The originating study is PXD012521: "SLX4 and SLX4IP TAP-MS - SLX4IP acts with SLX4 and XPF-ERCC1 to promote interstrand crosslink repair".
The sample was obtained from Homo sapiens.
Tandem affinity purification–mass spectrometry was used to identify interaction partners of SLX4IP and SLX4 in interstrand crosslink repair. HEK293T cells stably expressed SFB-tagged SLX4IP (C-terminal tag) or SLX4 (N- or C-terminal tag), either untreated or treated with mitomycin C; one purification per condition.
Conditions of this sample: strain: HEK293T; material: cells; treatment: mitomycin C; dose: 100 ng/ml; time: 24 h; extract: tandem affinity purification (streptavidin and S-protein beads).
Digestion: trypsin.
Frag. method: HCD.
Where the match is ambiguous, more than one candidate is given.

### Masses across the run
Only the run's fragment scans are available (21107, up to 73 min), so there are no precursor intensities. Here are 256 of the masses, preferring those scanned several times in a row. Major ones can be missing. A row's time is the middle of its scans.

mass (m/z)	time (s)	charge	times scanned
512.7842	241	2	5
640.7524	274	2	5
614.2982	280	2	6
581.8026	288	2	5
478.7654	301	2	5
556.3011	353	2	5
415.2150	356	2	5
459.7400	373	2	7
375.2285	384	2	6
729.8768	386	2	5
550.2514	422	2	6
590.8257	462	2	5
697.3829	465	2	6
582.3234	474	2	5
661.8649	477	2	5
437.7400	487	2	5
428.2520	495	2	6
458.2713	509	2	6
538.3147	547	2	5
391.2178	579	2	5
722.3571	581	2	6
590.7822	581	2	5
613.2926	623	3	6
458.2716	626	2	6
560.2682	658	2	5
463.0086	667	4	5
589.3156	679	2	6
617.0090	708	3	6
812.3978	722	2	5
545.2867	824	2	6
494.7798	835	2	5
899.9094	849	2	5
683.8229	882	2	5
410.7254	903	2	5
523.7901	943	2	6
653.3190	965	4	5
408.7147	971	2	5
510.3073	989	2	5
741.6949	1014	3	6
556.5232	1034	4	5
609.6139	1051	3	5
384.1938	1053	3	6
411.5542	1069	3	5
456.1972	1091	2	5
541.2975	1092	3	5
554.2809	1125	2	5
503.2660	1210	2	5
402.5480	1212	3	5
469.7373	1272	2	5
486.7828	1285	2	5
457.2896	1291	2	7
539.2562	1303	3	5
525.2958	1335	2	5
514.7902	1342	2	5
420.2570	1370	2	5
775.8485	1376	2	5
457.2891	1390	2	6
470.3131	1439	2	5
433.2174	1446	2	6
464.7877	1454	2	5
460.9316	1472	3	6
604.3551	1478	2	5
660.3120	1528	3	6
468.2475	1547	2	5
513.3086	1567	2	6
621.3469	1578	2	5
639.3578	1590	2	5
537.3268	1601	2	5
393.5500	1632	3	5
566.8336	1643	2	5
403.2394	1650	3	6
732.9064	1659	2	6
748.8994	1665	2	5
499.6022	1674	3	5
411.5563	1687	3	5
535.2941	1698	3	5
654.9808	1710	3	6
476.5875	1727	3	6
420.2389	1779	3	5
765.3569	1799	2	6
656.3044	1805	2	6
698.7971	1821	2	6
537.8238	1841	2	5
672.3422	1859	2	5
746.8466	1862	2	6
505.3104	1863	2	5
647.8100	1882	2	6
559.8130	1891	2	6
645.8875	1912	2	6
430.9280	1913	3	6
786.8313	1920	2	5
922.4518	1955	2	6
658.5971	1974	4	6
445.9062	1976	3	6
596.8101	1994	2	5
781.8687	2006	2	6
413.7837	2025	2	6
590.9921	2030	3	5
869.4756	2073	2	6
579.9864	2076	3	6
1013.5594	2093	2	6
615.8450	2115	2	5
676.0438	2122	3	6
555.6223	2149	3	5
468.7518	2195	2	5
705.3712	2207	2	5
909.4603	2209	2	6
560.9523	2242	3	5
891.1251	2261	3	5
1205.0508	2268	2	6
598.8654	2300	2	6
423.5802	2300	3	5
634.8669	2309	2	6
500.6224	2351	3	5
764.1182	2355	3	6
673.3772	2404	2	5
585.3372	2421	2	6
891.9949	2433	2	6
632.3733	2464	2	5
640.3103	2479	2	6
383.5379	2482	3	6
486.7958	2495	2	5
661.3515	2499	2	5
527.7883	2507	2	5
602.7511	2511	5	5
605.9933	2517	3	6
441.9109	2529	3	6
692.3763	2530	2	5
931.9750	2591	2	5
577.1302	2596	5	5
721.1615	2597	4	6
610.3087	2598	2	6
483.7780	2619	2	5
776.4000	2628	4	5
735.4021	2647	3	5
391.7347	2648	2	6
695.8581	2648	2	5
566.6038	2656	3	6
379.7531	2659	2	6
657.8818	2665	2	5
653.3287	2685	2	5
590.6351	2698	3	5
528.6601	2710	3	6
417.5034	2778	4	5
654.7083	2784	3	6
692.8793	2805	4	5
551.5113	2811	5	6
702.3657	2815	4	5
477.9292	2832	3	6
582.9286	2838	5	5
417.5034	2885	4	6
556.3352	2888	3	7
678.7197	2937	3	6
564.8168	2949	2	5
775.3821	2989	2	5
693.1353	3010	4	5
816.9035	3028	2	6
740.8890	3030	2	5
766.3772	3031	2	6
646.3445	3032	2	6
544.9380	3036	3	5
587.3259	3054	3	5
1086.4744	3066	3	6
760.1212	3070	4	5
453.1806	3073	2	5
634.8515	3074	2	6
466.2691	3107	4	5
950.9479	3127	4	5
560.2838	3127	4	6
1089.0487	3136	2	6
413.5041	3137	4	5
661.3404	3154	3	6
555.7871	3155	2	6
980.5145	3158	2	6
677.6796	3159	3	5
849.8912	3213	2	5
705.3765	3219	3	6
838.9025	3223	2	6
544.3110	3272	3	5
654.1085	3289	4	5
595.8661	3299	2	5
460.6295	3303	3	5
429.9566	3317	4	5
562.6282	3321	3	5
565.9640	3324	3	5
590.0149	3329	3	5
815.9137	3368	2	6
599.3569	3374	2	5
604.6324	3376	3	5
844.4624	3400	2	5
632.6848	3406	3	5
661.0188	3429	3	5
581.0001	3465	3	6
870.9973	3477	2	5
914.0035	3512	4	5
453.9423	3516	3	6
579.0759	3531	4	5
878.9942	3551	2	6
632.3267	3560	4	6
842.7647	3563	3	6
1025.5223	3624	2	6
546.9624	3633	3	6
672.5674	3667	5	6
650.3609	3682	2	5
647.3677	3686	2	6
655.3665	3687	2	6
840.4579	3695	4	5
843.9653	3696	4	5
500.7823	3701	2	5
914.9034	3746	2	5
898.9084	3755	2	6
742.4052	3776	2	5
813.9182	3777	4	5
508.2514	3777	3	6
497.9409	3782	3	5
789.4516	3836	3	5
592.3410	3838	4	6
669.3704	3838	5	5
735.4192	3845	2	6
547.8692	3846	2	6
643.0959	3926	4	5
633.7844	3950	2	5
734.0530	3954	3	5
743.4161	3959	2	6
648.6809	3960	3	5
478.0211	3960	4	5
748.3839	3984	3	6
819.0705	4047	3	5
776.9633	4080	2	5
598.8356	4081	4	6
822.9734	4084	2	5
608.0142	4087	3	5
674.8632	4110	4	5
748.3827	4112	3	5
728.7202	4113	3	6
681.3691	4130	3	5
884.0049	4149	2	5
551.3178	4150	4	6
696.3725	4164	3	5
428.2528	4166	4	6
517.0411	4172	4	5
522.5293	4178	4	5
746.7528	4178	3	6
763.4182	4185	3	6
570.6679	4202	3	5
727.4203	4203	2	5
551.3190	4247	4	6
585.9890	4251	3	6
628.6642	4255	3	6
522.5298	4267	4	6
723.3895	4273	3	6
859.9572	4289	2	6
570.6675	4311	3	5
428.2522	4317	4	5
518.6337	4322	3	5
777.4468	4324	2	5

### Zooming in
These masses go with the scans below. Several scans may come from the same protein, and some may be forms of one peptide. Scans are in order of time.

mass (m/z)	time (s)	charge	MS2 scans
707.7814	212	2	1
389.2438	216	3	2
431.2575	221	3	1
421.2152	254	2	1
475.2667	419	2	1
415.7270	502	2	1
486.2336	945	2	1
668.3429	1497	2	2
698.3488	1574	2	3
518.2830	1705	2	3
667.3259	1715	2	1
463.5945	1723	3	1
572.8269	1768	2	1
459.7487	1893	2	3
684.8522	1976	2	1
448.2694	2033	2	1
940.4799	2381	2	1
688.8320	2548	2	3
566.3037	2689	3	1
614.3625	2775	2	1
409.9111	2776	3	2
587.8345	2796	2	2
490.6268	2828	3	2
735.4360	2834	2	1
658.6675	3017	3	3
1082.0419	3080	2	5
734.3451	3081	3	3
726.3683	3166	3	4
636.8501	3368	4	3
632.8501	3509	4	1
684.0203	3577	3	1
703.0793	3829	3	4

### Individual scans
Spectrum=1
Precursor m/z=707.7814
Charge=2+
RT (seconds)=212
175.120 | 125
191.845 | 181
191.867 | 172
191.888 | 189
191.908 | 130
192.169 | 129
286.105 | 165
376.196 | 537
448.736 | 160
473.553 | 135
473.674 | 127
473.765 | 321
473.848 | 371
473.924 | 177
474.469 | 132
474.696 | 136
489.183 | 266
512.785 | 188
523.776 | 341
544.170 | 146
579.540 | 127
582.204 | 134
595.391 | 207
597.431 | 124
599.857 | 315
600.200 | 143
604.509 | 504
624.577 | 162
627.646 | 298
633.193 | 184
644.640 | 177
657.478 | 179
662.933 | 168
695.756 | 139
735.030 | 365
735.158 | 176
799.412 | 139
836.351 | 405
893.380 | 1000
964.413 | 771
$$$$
Best match: SDTM(+15.99)AGGGGSSDGSGR 90%
Protein: Telomeric repeat-binding factor 2 (TERF2, Q15554)
Peak assignments:
y11: 893.380
y12: 964.413
y4: 376.196
y10: 836.351
b3-H2O: 286.105
y1: 175.120

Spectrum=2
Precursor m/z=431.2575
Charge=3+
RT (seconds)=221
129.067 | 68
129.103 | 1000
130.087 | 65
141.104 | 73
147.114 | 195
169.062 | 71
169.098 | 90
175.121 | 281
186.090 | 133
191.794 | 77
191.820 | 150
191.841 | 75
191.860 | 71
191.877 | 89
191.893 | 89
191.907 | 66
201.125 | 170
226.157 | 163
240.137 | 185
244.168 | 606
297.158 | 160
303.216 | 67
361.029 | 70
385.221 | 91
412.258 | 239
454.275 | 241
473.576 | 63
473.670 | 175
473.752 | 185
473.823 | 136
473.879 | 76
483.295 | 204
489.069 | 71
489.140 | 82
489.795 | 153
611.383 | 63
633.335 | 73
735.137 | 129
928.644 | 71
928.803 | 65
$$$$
Best match: GQKAPAQKAPAPK 99%
Protein: Large ribosomal subunit protein eL14 (RPL14, P50914)
Peak assignments:
y1-H2O: 129.103
y2: 244.168
y9++: 454.275
y4: 412.258
y5: 483.295
y1: 147.114
int APA: 240.137
y2-H2O: 226.157
b3-NH3: 297.158
y10++: 489.795
b2: 186.090
b4: 385.221
b2-NH3: 169.062
y1-NH3: 130.087

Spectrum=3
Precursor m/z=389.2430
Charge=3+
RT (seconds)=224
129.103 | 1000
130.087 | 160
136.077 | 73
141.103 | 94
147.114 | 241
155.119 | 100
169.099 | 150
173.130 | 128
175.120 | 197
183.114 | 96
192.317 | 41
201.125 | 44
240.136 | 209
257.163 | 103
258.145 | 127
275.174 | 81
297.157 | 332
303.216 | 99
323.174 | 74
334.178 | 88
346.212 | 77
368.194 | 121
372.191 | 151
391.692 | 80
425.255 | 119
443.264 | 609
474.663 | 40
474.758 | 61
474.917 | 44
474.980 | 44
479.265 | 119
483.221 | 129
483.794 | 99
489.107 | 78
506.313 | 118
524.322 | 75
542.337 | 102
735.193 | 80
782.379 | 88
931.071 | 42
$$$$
Best match: KAPAQKVPAQK 99%
Protein: Large ribosomal subunit protein eL14 (RPL14, P50914)
Peak assignments:
y1-H2O: 129.103
y4: 443.264
int PAQ: 297.157
y1: 147.114
b5-NH3++: 240.136
y1-NH3: 130.087
y2-NH3: 258.145
int APAQ: 368.194
y4-H2O: 425.255
b5-NH3: 479.265
y2-H2O: 257.163
y5: 542.337
y9++: 483.794
b2-NH3: 183.114
y2: 275.174
y3: 346.212
int PAQKV: 524.322

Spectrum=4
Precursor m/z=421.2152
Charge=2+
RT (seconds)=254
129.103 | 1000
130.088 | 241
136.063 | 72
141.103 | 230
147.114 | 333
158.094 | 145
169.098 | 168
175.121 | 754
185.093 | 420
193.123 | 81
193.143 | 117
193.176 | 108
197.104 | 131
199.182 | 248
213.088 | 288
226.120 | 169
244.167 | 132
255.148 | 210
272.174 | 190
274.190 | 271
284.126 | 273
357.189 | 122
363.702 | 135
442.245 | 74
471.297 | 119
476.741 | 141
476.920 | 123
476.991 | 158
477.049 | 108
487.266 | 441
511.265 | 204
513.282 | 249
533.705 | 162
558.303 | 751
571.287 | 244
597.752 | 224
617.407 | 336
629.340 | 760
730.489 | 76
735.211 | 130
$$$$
Best match: DPAASQPR 99%
Protein: Telomeric repeat-binding factor 2 (TERF2, Q15554)
Peak assignments:
y6: 629.340
y1: 175.121
y5: 558.303
y4: 487.266
a2: 185.093
b2: 213.088
b3: 284.126
int PA-CO: 141.103
y2-NH3: 255.148
y2: 272.174
int QP: 226.120
int PA: 169.098
y1-NH3: 158.094
y7++: 363.702

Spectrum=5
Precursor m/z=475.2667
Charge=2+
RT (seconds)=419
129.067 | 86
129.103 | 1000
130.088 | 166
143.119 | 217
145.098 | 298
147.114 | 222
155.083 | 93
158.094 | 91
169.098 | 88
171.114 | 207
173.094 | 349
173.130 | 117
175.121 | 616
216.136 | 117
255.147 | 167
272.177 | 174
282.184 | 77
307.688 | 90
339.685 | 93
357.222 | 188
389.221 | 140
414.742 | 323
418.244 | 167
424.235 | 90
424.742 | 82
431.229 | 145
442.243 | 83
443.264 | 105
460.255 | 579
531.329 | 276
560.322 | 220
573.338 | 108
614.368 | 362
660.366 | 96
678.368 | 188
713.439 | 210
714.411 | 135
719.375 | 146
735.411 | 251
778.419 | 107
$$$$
Best match: TAVM(+15.99)IKDR 99%
Protein: Telomeric repeat-binding factor 2 (TERF2, Q15554)
Peak assignments:
y1: 175.121
y5-CH4SO: 614.368
b2: 173.094
a2: 145.098
y4: 531.329
y6-CH4SO: 713.439
y5: 678.368
y6-CH4SO++: 357.222
y3: 418.244
y6++: 389.221
parent-CH4SO++: 443.264
y5++: 339.685
b2-H2O: 155.083
y1-NH3: 158.094
y5-CH4SO++: 307.688
y7++: 424.742

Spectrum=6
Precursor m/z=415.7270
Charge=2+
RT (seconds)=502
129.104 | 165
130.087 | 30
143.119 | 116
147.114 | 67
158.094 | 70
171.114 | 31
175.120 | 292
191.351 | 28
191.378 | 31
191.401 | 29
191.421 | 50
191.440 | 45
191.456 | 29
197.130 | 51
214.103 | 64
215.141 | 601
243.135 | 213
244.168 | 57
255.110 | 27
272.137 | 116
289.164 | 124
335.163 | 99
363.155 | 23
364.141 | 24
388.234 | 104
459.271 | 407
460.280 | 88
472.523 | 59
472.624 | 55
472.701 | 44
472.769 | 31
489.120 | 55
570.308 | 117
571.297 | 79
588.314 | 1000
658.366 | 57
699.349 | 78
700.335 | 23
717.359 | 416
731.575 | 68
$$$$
Best match: LEEAVNR 99%
Protein: Telomeric repeat-binding factor 2 (TERF2, Q15554)
Peak assignments:
y5: 588.314
a2: 215.141
y6: 717.359
y4: 459.271
y1: 175.120
b2: 243.135
y2: 289.164
y5-H2O: 570.308
y2-NH3: 272.137
int AV-CO: 143.119
y3: 388.234
y6-H2O: 699.349
y1-NH3: 158.094
int AV: 171.114
y6-NH3: 700.335

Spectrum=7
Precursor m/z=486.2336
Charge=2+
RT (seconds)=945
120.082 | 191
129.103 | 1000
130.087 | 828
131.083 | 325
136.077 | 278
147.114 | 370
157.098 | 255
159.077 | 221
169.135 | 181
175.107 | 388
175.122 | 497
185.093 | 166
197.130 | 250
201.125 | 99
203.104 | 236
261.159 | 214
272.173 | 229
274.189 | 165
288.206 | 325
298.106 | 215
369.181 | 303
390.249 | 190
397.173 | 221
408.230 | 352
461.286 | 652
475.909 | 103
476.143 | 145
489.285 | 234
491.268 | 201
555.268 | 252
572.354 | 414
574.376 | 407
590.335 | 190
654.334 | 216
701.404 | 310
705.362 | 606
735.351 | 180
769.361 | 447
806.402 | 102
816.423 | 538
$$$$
Best match: TTDVM(+15.99)FGGK 99%
Protein: S-adenosylhomocysteine hydrolase-like protein 1 (AHCYL1, O43865)
Peak assignments:
y1-H2O: 129.103
y1-NH3: 130.087
y7-CH4SO: 705.362
y7: 769.361
a2: 175.107
y1: 147.114
y4: 408.230
y5: 555.268
b2: 203.104
y6: 654.334
y3: 261.159
y5-CH4SO: 491.268
imm. F: 120.082
y6-CH4SO: 590.335
b2-H2O: 185.093

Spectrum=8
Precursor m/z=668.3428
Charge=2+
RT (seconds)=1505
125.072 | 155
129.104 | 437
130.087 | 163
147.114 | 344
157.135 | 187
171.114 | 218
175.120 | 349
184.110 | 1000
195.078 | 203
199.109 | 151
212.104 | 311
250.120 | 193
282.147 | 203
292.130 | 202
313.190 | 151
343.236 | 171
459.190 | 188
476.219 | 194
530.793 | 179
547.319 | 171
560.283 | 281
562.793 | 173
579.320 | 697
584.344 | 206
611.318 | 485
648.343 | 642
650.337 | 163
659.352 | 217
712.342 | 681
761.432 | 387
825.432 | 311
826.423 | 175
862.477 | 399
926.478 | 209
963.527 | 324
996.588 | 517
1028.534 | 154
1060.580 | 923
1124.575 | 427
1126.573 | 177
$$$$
Best match: NPPTTIGM(+15.99)M(+15.99)TLK 99%
Protein: Telomeric repeat-binding factor 2 (TERF2, Q15554)
Peak assignments:
a2: 184.110
y10-CH4SO: 1060.580
y11-CH4SO++: 579.320
y6: 712.342
y6-CH4SO: 648.343
y11++: 611.318
y1-H2O: 129.104
y10: 1124.575
y8-CH4SO: 862.477
y7-CH4SO: 761.432
y1: 147.114
y9-CH4SO: 963.527
y7: 825.432
b2: 212.104
y8: 926.478
b2-NH3: 195.078
b3-NH3: 292.130
y10-CH4SO++: 530.793
y10++: 562.793
y3-H2O: 343.236
y1-NH3: 130.087

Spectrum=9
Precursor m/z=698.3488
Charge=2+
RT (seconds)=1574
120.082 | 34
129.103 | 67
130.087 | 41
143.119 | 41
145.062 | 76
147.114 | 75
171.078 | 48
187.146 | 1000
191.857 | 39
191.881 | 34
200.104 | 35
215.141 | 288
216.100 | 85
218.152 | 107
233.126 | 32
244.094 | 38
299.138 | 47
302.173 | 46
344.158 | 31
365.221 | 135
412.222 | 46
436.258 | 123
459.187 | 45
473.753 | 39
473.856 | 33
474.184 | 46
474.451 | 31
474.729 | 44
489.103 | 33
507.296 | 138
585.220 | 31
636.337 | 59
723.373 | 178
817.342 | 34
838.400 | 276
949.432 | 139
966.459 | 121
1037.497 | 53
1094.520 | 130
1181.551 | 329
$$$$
Best match: TLSGAQDSEAAFAK 99%
Protein: Telomeric repeat-binding factor 2 (TERF2, Q15554)
Peak assignments:
a2: 187.146
y12: 1181.551
b2: 215.141
y8: 838.400
y7: 723.373
y9-NH3: 949.432
y5: 507.296
y3: 365.221
y11: 1094.520
y4: 436.258
y9: 966.459
y2: 218.152
int SGA: 216.100
int SG: 145.062
y1: 147.114
y1-H2O: 129.103
y6: 636.337
y10: 1037.497
b3: 302.173
b5-H2O: 412.222
y9-H2O++: 474.729
y1-NH3: 130.087
int QD: 244.094
int AQ: 200.104
imm. F: 120.082
int SGAQ: 344.158

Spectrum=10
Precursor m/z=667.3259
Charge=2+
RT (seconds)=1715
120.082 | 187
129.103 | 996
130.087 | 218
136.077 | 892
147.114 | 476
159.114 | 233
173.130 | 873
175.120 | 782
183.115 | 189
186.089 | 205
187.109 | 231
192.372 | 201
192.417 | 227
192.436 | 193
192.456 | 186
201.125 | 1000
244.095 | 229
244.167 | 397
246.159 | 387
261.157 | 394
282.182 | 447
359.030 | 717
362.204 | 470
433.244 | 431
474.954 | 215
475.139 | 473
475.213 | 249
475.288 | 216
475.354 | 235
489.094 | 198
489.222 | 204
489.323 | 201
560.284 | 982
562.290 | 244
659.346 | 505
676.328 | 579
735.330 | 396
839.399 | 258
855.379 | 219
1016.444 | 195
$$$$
Best match: unidentified

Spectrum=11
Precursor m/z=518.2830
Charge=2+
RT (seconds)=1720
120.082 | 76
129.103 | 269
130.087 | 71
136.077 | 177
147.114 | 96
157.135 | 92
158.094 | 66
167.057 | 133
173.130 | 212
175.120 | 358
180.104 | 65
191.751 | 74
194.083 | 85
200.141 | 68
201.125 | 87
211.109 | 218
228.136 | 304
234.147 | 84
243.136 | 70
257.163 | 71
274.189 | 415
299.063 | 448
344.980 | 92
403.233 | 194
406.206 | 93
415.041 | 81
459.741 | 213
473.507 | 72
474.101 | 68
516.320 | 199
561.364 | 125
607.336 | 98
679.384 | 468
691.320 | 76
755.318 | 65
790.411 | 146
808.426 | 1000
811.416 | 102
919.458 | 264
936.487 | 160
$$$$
Best match: VQEYLEVR 99%
Protein: Protein SLX4IP (SLX4IP, Q5VYV7)
Peak assignments:
y6: 808.426
y5: 679.384
y2: 274.189
y1: 175.120
b2: 228.136
y7-NH3: 919.458
b2-NH3: 211.109
y7-H2O++: 459.741
y4: 516.320
y3: 403.233
imm. Y: 136.077
y7: 936.487
y6-H2O: 790.411
y2-NH3: 257.163
int LE: 243.136
a2: 200.141
y1-NH3: 158.094

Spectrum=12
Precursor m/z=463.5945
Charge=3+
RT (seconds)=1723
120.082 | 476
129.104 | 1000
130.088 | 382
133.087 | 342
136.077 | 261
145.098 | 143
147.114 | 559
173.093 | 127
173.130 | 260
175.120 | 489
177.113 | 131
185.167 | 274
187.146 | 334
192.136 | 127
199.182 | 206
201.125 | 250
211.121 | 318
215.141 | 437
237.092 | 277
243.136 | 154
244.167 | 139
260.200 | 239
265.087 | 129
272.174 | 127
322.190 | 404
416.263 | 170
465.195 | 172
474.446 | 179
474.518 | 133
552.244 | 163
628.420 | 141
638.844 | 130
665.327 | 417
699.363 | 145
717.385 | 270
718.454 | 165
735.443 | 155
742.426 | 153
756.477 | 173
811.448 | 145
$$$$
Best match: LEEAVNRW(+31.99)VLK 35%
Protein: Telomeric repeat-binding factor 2 (TERF2, Q15554), if the peptide is right
Peak assignments:
y1-H2O: 129.104
y1: 147.114
a2: 215.141
y1-NH3: 130.088
y2: 260.200
b2: 243.136

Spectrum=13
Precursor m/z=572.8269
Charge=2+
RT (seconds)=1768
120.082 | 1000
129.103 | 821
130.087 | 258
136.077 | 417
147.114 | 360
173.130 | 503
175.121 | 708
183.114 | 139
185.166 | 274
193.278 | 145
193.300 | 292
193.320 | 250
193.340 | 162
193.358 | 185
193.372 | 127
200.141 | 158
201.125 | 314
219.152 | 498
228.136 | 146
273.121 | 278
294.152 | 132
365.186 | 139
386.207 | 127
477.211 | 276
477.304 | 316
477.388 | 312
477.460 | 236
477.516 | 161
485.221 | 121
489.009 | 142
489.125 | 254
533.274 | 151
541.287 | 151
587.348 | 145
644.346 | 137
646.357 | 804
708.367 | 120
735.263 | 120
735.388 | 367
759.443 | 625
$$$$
Best match: GTNLIIQETR 99%
Protein: Protein MCM10 homolog (MCM10, Q7L590)
Peak assignments:
y5: 646.357
y1: 175.121
y6: 759.443
b3: 273.121
y4: 533.274
b4: 386.207

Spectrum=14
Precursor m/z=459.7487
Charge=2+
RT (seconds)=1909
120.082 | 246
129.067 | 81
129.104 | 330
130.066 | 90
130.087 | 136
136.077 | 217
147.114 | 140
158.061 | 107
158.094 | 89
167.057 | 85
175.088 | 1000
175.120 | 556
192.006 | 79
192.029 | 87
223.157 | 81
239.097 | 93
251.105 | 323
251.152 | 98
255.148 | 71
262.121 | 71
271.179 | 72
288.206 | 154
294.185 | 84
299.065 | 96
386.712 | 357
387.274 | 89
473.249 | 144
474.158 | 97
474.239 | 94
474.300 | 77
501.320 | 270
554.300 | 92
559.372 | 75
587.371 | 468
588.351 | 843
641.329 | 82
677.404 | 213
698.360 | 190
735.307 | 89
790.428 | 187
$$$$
Best match: QMAVGSGLR 65%; alternatively QQMKDIR 15%
Different peptides fit this precursor.
Protein: E3 ubiquitin-protein ligase makorin-3 (MKRN3, Q13064), if the peptide is right
Peak assignments (first sequence):
y6: 588.351
y1: 175.120
y8-H2O++: 386.712
y8: 790.428
y2: 288.206
y1-NH3: 158.094
y2-NH3: 271.179

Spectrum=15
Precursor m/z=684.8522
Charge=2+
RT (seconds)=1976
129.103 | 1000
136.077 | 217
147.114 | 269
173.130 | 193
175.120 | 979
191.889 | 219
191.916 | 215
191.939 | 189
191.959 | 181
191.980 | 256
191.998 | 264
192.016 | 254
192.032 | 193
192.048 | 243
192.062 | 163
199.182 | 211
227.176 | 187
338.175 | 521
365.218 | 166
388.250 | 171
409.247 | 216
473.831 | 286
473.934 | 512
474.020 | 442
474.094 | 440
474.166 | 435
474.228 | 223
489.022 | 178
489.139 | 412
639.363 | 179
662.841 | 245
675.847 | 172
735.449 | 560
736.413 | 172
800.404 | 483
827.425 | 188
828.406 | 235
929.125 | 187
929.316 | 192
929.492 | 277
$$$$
Best match: no peptide assigned

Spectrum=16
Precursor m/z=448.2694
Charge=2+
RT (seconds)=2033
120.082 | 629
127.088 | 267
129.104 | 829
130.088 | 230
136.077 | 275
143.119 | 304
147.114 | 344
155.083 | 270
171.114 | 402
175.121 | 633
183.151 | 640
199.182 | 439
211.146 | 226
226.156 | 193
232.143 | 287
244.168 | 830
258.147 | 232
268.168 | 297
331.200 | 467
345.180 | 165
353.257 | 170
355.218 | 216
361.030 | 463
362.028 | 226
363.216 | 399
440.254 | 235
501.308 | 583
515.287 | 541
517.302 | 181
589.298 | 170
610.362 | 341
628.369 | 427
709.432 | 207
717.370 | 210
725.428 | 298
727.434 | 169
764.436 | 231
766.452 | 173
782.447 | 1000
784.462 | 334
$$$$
Best match: AVPIGTP(+15.99)PK 70%
Protein: Protein PAT1 homolog 1 (PATL1, Q86TB9), if the peptide is right
Peak assignments:
y2: 244.168
y1-H2O: 129.104
y5: 515.287
y6: 628.369
b2: 171.114
y7++: 363.216
y1: 147.114
y6-H2O: 610.362
a2: 143.119
y7: 725.428
b3: 268.168
y4-H2O: 440.254
y5++: 258.147
y1-NH3: 130.088
y2-H2O: 226.156

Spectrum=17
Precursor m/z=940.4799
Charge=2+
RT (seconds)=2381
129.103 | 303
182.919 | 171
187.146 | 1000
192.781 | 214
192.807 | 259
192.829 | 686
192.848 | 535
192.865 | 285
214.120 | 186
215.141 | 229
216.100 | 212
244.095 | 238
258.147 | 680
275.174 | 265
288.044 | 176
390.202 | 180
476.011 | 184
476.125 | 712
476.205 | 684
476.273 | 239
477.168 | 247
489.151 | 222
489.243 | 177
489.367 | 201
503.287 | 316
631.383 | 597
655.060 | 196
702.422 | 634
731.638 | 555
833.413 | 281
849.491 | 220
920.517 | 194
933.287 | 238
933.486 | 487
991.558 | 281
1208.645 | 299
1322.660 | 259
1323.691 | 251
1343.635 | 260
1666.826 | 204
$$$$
Against scan 9, the neutral mass is about 484.26 Da heavier. The peaks in common include scan 9's b2. Moved by the same mass: scan 9's y1 to 631.383 (y5 here), y2 to 702.422 (y6 here), y3 to 849.491 (y7 here), y5 to 991.558 (y9 here), y8 to 1322.660 (y12 here).
Best match: TLSGAQDSEAAFAKLDQK 99%
Protein: Telomeric repeat-binding factor 2 (TERF2, Q15554)
Peak assignments:
a2: 187.146
y2-NH3: 258.147
y6: 702.422
y5: 631.383
y4: 503.287
y1-H2O: 129.103
y16++: 833.413
y9: 991.558
y2: 275.174
y12: 1322.660
b2: 215.141
y7: 849.491
int SGA: 216.100
y3: 390.202

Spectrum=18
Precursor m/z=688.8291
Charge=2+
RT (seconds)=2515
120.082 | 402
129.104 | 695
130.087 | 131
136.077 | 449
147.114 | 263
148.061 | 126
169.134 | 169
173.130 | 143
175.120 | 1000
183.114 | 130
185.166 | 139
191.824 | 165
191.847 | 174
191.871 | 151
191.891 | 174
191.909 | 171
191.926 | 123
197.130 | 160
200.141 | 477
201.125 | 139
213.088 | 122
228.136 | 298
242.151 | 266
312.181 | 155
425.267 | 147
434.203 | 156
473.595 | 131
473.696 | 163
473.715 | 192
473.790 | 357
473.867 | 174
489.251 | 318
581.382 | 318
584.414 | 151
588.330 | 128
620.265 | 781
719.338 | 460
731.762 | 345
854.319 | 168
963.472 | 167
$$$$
Best match: unassigned

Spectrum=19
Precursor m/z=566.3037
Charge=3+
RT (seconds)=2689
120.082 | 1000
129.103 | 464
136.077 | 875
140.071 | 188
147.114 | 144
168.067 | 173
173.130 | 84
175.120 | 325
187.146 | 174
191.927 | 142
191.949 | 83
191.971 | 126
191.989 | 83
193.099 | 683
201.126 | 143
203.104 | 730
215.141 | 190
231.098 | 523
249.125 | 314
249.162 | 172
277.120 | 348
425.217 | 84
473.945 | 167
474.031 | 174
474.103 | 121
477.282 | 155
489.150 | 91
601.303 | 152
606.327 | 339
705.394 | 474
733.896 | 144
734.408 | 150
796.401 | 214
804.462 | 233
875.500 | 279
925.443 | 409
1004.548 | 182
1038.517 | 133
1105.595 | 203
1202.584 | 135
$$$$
Best match: TEFTLTEAVVESSRK 99%
Protein: Telomeric repeat-binding factor 2 (TERF2, Q15554)
Peak assignments:
imm. F: 120.082
a2: 203.104
b2: 231.098
y6: 705.394
y1-H2O: 129.103
int EF: 277.120
y5: 606.327
int FT: 249.125
y8: 875.500
y7: 804.462
y10: 1105.595
int TL: 215.141
y9: 1004.548
int TL-CO: 187.146
y4: 477.282
y13++: 733.896
y1: 147.114

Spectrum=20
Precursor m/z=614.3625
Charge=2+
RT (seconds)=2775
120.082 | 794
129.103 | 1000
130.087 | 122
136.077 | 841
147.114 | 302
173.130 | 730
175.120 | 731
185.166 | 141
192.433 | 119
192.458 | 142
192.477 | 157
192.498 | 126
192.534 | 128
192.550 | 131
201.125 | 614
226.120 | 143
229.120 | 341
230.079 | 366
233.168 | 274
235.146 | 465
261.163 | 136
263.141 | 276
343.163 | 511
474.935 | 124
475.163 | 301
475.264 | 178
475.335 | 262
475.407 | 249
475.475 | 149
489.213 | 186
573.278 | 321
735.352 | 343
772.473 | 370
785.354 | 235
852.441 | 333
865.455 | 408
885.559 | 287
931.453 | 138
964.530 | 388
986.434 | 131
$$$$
Best match: NDLLNIIREK 90%
Protein: Telomeric repeat-binding factor 2 (TERF2, Q15554)
Peak assignments:
y1-H2O: 129.103
b3: 343.163
y6: 772.473
b2: 230.079
y1: 147.114
y7: 885.559
y1-NH3: 130.087

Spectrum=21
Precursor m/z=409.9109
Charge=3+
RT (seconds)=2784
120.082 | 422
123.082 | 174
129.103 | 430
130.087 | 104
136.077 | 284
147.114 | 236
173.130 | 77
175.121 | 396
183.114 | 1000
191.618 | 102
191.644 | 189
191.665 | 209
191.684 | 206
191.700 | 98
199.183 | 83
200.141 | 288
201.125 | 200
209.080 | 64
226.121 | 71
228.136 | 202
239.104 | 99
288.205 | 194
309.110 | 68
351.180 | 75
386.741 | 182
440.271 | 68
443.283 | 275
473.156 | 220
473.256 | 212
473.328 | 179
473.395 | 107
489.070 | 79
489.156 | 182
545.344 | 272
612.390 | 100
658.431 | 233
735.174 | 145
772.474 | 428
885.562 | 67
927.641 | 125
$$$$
The same neutral mass as scan 20, at another charge and at about the same time. Shared peaks include scan 20's y1, y6 and y7.
Best match: NDLLNIIREK 98%
Protein: Telomeric repeat-binding factor 2 (TERF2, Q15554)
Peak assignments:
y1-H2O: 129.103
y6: 772.474
y7++: 443.283
y4: 545.344
y1: 147.114
y5: 658.431
y6++: 386.741
y1-NH3: 130.087
y7: 885.562

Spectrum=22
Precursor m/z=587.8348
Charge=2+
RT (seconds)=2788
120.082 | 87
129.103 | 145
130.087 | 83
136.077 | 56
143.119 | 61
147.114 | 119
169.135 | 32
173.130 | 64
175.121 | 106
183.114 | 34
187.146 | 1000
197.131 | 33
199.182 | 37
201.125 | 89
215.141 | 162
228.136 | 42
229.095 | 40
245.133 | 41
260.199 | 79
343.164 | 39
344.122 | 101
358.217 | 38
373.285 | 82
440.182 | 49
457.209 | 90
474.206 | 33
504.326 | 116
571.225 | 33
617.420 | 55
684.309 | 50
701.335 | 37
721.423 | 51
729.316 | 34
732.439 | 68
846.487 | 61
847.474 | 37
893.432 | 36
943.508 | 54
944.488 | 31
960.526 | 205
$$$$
Best match: TLNNDIMLIK 99%
Protein: Serine protease 1 (PRSS1, P00760, Bos taurus), a common contaminant
Peak assignments:
a2: 187.146
y8: 960.526
b2: 215.141
y1-H2O: 129.103
y1: 147.114
y4: 504.326
int NND: 344.122
int LNND: 457.209
y1-NH3: 130.087
y3: 373.285
y2: 260.199
y6: 732.439
y7: 846.487
y8-NH3: 943.508
int LN: 228.136
int IM: 245.133
int NN: 229.095
int NDI: 343.164
int IML: 358.217
b2-H2O: 197.131
int NDIM: 474.206

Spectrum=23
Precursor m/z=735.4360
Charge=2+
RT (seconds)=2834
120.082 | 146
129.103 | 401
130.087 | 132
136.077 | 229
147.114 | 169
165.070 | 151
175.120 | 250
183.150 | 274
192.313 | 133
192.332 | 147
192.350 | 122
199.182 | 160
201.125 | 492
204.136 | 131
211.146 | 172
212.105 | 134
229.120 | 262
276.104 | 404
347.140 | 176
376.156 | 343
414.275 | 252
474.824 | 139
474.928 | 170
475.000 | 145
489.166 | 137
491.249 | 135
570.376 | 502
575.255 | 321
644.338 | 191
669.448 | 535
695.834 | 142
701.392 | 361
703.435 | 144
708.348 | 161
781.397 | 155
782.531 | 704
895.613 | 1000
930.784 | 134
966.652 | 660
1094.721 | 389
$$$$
Best match: DIM(+15.99)QALLVRPLGK 99%
Protein: Telomeric repeat-binding factor 2 (TERF2, Q15554)
Peak assignments:
y8: 895.613
y7: 782.531
y9: 966.652
y6: 669.448
y5: 570.376
a2: 201.125
int M(+15.99)Q: 276.104
y1-H2O: 129.103
y10: 1094.721
b3: 376.156
b5: 575.255
int PL-CO: 183.150
b2: 229.120
y4: 414.275
int M(+15.99)QA: 347.140
int PL: 211.146
y1: 147.114
parent-CH4SO++: 703.435
y1-NH3: 130.087
y2: 204.136

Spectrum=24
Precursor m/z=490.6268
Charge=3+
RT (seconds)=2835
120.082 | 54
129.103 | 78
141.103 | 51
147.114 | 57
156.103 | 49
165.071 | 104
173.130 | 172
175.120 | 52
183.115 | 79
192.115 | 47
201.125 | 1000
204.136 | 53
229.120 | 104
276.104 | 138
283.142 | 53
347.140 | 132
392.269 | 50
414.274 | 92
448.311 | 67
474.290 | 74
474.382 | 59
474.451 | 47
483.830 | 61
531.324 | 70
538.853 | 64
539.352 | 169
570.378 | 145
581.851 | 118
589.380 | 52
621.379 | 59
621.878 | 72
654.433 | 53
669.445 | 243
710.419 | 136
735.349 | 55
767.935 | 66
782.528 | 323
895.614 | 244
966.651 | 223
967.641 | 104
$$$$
The same neutral mass as scan 23, at another charge and at about the same time. Recurring here: scan 23's y1, y2, y4, y5, y6, y7, y8 and y9.
Best match: DIM(+15.99)QALLVRPLGK 99%
Protein: Telomeric repeat-binding factor 2 (TERF2, Q15554)
Peak assignments:
a2: 201.125
y7: 782.528
y8: 895.614
y6: 669.445
y9: 966.651
y10-NH3++: 539.352
y5: 570.378
int M(+15.99)Q: 276.104
int M(+15.99)QA: 347.140
b2: 229.120
y4: 414.274
y1-H2O: 129.103
y11++ 13C: 621.878
y8++: 448.311
y9++: 483.830
y11++: 621.379
y1: 147.114
y2: 204.136
y11-CH4SO++: 589.380

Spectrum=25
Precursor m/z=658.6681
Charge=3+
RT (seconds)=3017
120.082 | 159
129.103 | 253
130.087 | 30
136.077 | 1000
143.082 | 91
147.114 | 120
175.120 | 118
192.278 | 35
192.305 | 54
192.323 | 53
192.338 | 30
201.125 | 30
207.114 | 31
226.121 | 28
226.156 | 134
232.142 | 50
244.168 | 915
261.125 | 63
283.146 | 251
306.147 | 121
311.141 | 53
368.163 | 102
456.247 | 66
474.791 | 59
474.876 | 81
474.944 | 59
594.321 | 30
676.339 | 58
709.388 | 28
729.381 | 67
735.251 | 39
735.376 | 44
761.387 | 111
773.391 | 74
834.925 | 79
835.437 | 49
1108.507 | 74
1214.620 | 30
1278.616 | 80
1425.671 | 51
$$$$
Best match: AAYFGIYDTAKGM(+15.99)LPDPK 90%
Protein: ADP/ATP translocase 2 (SLC25A5, P05141)
Peak assignments:
imm. Y: 136.077
y2: 244.168
y1-H2O: 129.103
int YF-CO: 283.146
imm. F: 120.082
y2-H2O: 226.156
b3: 306.147
y1: 147.114
y14++: 761.387
int YFG: 368.163
b2: 143.082
y15++: 834.925
y7: 773.391
y4: 456.247
y12++: 676.339
int YF: 311.141
y1-NH3: 130.087
y7-CH4SO: 709.388

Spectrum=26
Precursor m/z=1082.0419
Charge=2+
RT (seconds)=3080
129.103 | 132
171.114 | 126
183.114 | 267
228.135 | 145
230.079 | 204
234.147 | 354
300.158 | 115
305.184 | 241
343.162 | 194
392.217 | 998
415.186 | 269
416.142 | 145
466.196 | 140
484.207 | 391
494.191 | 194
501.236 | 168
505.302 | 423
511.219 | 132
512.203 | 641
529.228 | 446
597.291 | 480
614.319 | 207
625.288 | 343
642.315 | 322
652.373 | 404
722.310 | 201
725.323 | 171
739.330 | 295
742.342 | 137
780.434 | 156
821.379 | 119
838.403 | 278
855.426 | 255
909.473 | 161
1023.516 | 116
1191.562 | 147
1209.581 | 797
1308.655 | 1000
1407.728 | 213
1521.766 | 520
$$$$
Best match: LGEDNINVVEGNEQFISASK 99%
Protein: Serine protease 1 (PRSS1, P00760, Bos taurus), a common contaminant
Peak assignments:
y12: 1308.655
y4: 392.217
y11: 1209.581
b5-NH3: 512.203
y14: 1521.766
b5: 529.228
y5: 505.302
y6: 652.373
y2: 234.147
b6-NH3: 625.288
b6: 642.315
b7-NH3: 739.330
b8-NH3: 838.403
b4: 415.186
b8: 855.426
y3: 305.184
y13: 1407.728
a6: 614.319
int DN: 230.079
int DNI: 343.162
a5: 501.236
y8: 909.473
y7: 780.434
y11-H2O: 1191.562
int NI: 228.135
int GEDN: 416.142
y1-H2O: 129.103
b5-H2O: 511.219
b2: 171.114
y9: 1023.516
b3: 300.158

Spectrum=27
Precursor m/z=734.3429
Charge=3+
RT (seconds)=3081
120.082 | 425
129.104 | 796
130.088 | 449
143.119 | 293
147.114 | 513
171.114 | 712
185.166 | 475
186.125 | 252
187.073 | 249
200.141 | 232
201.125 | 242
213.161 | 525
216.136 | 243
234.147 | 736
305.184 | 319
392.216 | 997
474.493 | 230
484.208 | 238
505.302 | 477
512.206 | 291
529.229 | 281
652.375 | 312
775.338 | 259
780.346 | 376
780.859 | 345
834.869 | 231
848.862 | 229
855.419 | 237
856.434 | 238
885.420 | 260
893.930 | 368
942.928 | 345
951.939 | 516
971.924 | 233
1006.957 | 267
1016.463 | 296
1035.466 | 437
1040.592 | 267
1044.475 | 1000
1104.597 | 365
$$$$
Relative to scan 26, the neutral mass is about 37.94 Da heavier. Shared peaks include that scan's b2, b5, b8, y2, y3, y4, y5 and y6.
Best match: LGEDNINVVEGNEQFISASK with a calcium ion in place of two protons (+37.947 Da) (unlocalised) 90%
Protein: Serine protease 1 (PRSS1, P00760, Bos taurus), a common contaminant
Peak assignments:
y19++: 1044.475
y4: 392.216
y1-H2O: 129.104
y2: 234.147
b2: 171.114
y1: 147.114
y5: 505.302
y1-NH3: 130.088
y19-H2O++: 1035.466
imm. F: 120.082
y16++: 893.930
y17-NH3++: 942.928
y3: 305.184
y6: 652.375
a2: 143.119
b5-NH3: 512.206
b5: 529.229
y18-H2O++: 1006.957
y16-NH3++: 885.420
int GE: 187.073
y2-H2O: 216.136
int IS: 201.125
b8: 855.419

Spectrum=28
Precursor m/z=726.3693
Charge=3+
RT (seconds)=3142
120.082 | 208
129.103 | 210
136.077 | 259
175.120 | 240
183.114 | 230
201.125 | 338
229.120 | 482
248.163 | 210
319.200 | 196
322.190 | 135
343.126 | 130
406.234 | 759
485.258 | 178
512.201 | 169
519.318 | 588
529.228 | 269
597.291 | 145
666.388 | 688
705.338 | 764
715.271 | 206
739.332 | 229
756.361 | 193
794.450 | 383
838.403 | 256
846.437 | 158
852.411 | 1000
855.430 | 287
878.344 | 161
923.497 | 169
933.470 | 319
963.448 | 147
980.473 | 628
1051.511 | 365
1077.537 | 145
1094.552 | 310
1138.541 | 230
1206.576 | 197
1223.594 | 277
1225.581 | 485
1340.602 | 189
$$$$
Best match: no reliable match

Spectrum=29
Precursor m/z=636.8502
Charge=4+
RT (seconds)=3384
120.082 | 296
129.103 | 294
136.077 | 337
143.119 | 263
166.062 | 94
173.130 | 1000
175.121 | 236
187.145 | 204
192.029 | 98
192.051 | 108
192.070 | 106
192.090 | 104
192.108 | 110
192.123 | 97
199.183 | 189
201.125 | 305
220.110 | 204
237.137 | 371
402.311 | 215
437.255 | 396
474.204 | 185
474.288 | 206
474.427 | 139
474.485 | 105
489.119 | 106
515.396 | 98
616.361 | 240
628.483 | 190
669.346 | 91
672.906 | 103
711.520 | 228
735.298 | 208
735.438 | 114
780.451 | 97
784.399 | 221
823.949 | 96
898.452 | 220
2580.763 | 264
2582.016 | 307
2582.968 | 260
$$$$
Best match: SIVHPSYNSNTLNNDIM(+15.99)LIK(+14.02)LK 35%
Protein: Serine protease 1 (PRSS1, P00760, Bos taurus), a common contaminant, if the peptide is right
Peak assignments:
a2: 173.130
b4: 437.255
int VH: 237.137
imm. Y: 136.077
b2: 201.125
y1-H2O: 129.103
y10++: 616.361
y6-CH4SO: 711.520
b7: 784.399
b8: 898.452
y3: 402.311
y5: 628.483
y11++: 672.906
y4: 515.396
y13++: 780.451

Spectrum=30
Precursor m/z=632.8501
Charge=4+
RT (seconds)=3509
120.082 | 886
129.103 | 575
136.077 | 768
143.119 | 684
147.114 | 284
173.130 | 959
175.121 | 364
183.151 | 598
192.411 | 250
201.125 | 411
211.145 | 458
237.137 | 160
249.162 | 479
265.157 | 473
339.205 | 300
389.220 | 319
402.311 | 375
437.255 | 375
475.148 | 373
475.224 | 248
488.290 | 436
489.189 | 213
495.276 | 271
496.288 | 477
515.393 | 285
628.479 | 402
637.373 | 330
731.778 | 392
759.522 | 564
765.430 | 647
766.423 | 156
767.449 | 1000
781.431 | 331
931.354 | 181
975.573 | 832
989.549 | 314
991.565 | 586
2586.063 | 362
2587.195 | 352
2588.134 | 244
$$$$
Best match: SIVHPSYNSNTLNNDIMLIK(+14.02)LK 40%
Protein: Serine protease 1 (PRSS1, P00760, Bos taurus), a common contaminant, if the peptide is right
Peak assignments:
a2: 173.130
imm. Y: 136.077
y1-H2O: 129.103
y6: 759.522
b2: 201.125
y5: 628.479
b4: 437.255
y3: 402.311
y4: 515.393
y1: 147.114

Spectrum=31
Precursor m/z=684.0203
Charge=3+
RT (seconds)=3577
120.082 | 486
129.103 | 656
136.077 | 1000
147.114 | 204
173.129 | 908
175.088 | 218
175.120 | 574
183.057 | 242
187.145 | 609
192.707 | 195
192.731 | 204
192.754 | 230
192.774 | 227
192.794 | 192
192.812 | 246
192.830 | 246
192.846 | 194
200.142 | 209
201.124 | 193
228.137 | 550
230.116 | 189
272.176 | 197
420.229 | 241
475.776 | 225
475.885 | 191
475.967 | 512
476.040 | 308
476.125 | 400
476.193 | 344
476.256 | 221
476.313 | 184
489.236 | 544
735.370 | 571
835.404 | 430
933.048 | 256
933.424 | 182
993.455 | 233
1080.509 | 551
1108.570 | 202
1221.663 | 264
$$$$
Best match: no reliable match

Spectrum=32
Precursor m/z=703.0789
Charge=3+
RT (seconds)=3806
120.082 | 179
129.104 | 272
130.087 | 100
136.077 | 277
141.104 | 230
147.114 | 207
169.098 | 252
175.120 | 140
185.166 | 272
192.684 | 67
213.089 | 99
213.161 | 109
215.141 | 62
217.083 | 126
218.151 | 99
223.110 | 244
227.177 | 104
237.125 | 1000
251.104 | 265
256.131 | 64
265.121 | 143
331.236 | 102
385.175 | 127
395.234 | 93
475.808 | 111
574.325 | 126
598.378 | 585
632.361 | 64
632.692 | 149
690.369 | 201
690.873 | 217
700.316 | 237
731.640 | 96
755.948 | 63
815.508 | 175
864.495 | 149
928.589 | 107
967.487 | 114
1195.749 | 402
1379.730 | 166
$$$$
Best match: VLPASELSDPGLLLKQDLAK 90%
Protein: Protein SLX4IP (SLX4IP, Q5VYV7)
Peak assignments:
y11++: 598.378
y11: 1195.749
y1-H2O: 129.104
a2: 185.166
y1: 147.114
y7: 815.508
int PASE: 385.175
y5: 574.325
b2: 213.161
y8: 928.589
y3: 331.236
y1-NH3: 130.087
y2: 218.151
y18+++: 632.361
int PAS: 256.131
y14++: 755.948

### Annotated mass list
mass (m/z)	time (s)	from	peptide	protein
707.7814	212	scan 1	SDTM(+15.99)AGGGGSSDGSGR	TERF2
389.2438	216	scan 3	KAPAQKVPAQK	RPL14
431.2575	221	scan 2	GQKAPAQKAPAPK	RPL14
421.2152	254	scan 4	DPAASQPR	TERF2
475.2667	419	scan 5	TAVM(+15.99)IKDR	TERF2
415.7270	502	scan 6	LEEAVNR	TERF2
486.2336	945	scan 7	TTDVM(+15.99)FGGK	AHCYL1
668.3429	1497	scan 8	NPPTTIGM(+15.99)M(+15.99)TLK	TERF2
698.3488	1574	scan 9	TLSGAQDSEAAFAK	TERF2
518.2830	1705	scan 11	VQEYLEVR	SLX4IP
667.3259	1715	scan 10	unknown	-
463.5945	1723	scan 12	LEEAVNRW(+31.99)VLK (only a guess)	TERF2, if the peptide is right
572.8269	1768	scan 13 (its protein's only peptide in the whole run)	GTNLIIQETR	MCM10 (rests on one peptide)
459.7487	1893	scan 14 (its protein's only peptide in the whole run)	QMAVGSGLR (uncertain)	MKRN3, if the peptide is right (rests on one peptide)
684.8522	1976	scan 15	unknown	-
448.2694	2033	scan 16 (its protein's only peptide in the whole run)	AVPIGTP(+15.99)PK (uncertain)	PATL1, if the peptide is right (rests on one peptide)
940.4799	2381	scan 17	TLSGAQDSEAAFAKLDQK	TERF2
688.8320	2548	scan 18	unknown	-
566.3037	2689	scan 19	TEFTLTEAVVESSRK	TERF2
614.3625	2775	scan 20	NDLLNIIREK	TERF2
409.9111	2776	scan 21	NDLLNIIREK	TERF2
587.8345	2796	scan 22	TLNNDIMLIK	PRSS1 of Bos taurus, a contaminant
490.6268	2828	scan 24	DIM(+15.99)QALLVRPLGK	TERF2
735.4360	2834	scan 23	DIM(+15.99)QALLVRPLGK	TERF2
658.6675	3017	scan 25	AAYFGIYDTAKGM(+15.99)LPDPK	SLC25A5
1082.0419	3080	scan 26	LGEDNINVVEGNEQFISASK	PRSS1 of Bos taurus, a contaminant
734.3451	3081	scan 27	LGEDNINVVEGNEQFISASK plus a calcium ion in place of two protons (+37.947 Da), site not determined	PRSS1 of Bos taurus, a contaminant
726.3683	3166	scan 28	unknown	-
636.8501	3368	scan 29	SIVHPSYNSNTLNNDIM(+15.99)LIK(+14.02)LK (only a guess)	PRSS1 of Bos taurus, a contaminant, if the peptide is right
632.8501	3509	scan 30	SIVHPSYNSNTLNNDIMLIK(+14.02)LK (only a guess)	PRSS1 of Bos taurus, a contaminant, if the peptide is right
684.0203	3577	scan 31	unknown	-
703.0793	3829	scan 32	VLPASELSDPGLLLKQDLAK	SLX4IP

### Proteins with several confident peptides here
- Scans 1, 4, 5, 6, 8, 9, 17, 19, 20, 21, 23 and 24: 10 peptides of Telomeric repeat-binding factor 2 (TERF2, Q15554). These scans cover residues 19-26, 40-55, 90-96, 123-135, 183-197, 235-244, 320-331, 336-353 and 525-532 of its 542 residues. Scan 12 may belong here too.
- Scans 2 and 3: 2 peptides of Large ribosomal subunit protein eL14 (RPL14, P50914). These scans cover residues 172-182 and 197-209 of its 215 residues.
- Scans 11 and 32: 2 peptides of Protein SLX4IP (SLX4IP, Q5VYV7). These scans cover residues 53-60 and 333-352 of its 408 residues.
- Scans 22, 26 and 27: 2 peptides of Serine protease 1 (PRSS1, P00760, Bos taurus), a common contaminant. These scans cover residues 73-92 and 103-112 of its 246 residues. Scans 29 and 30 may belong here too.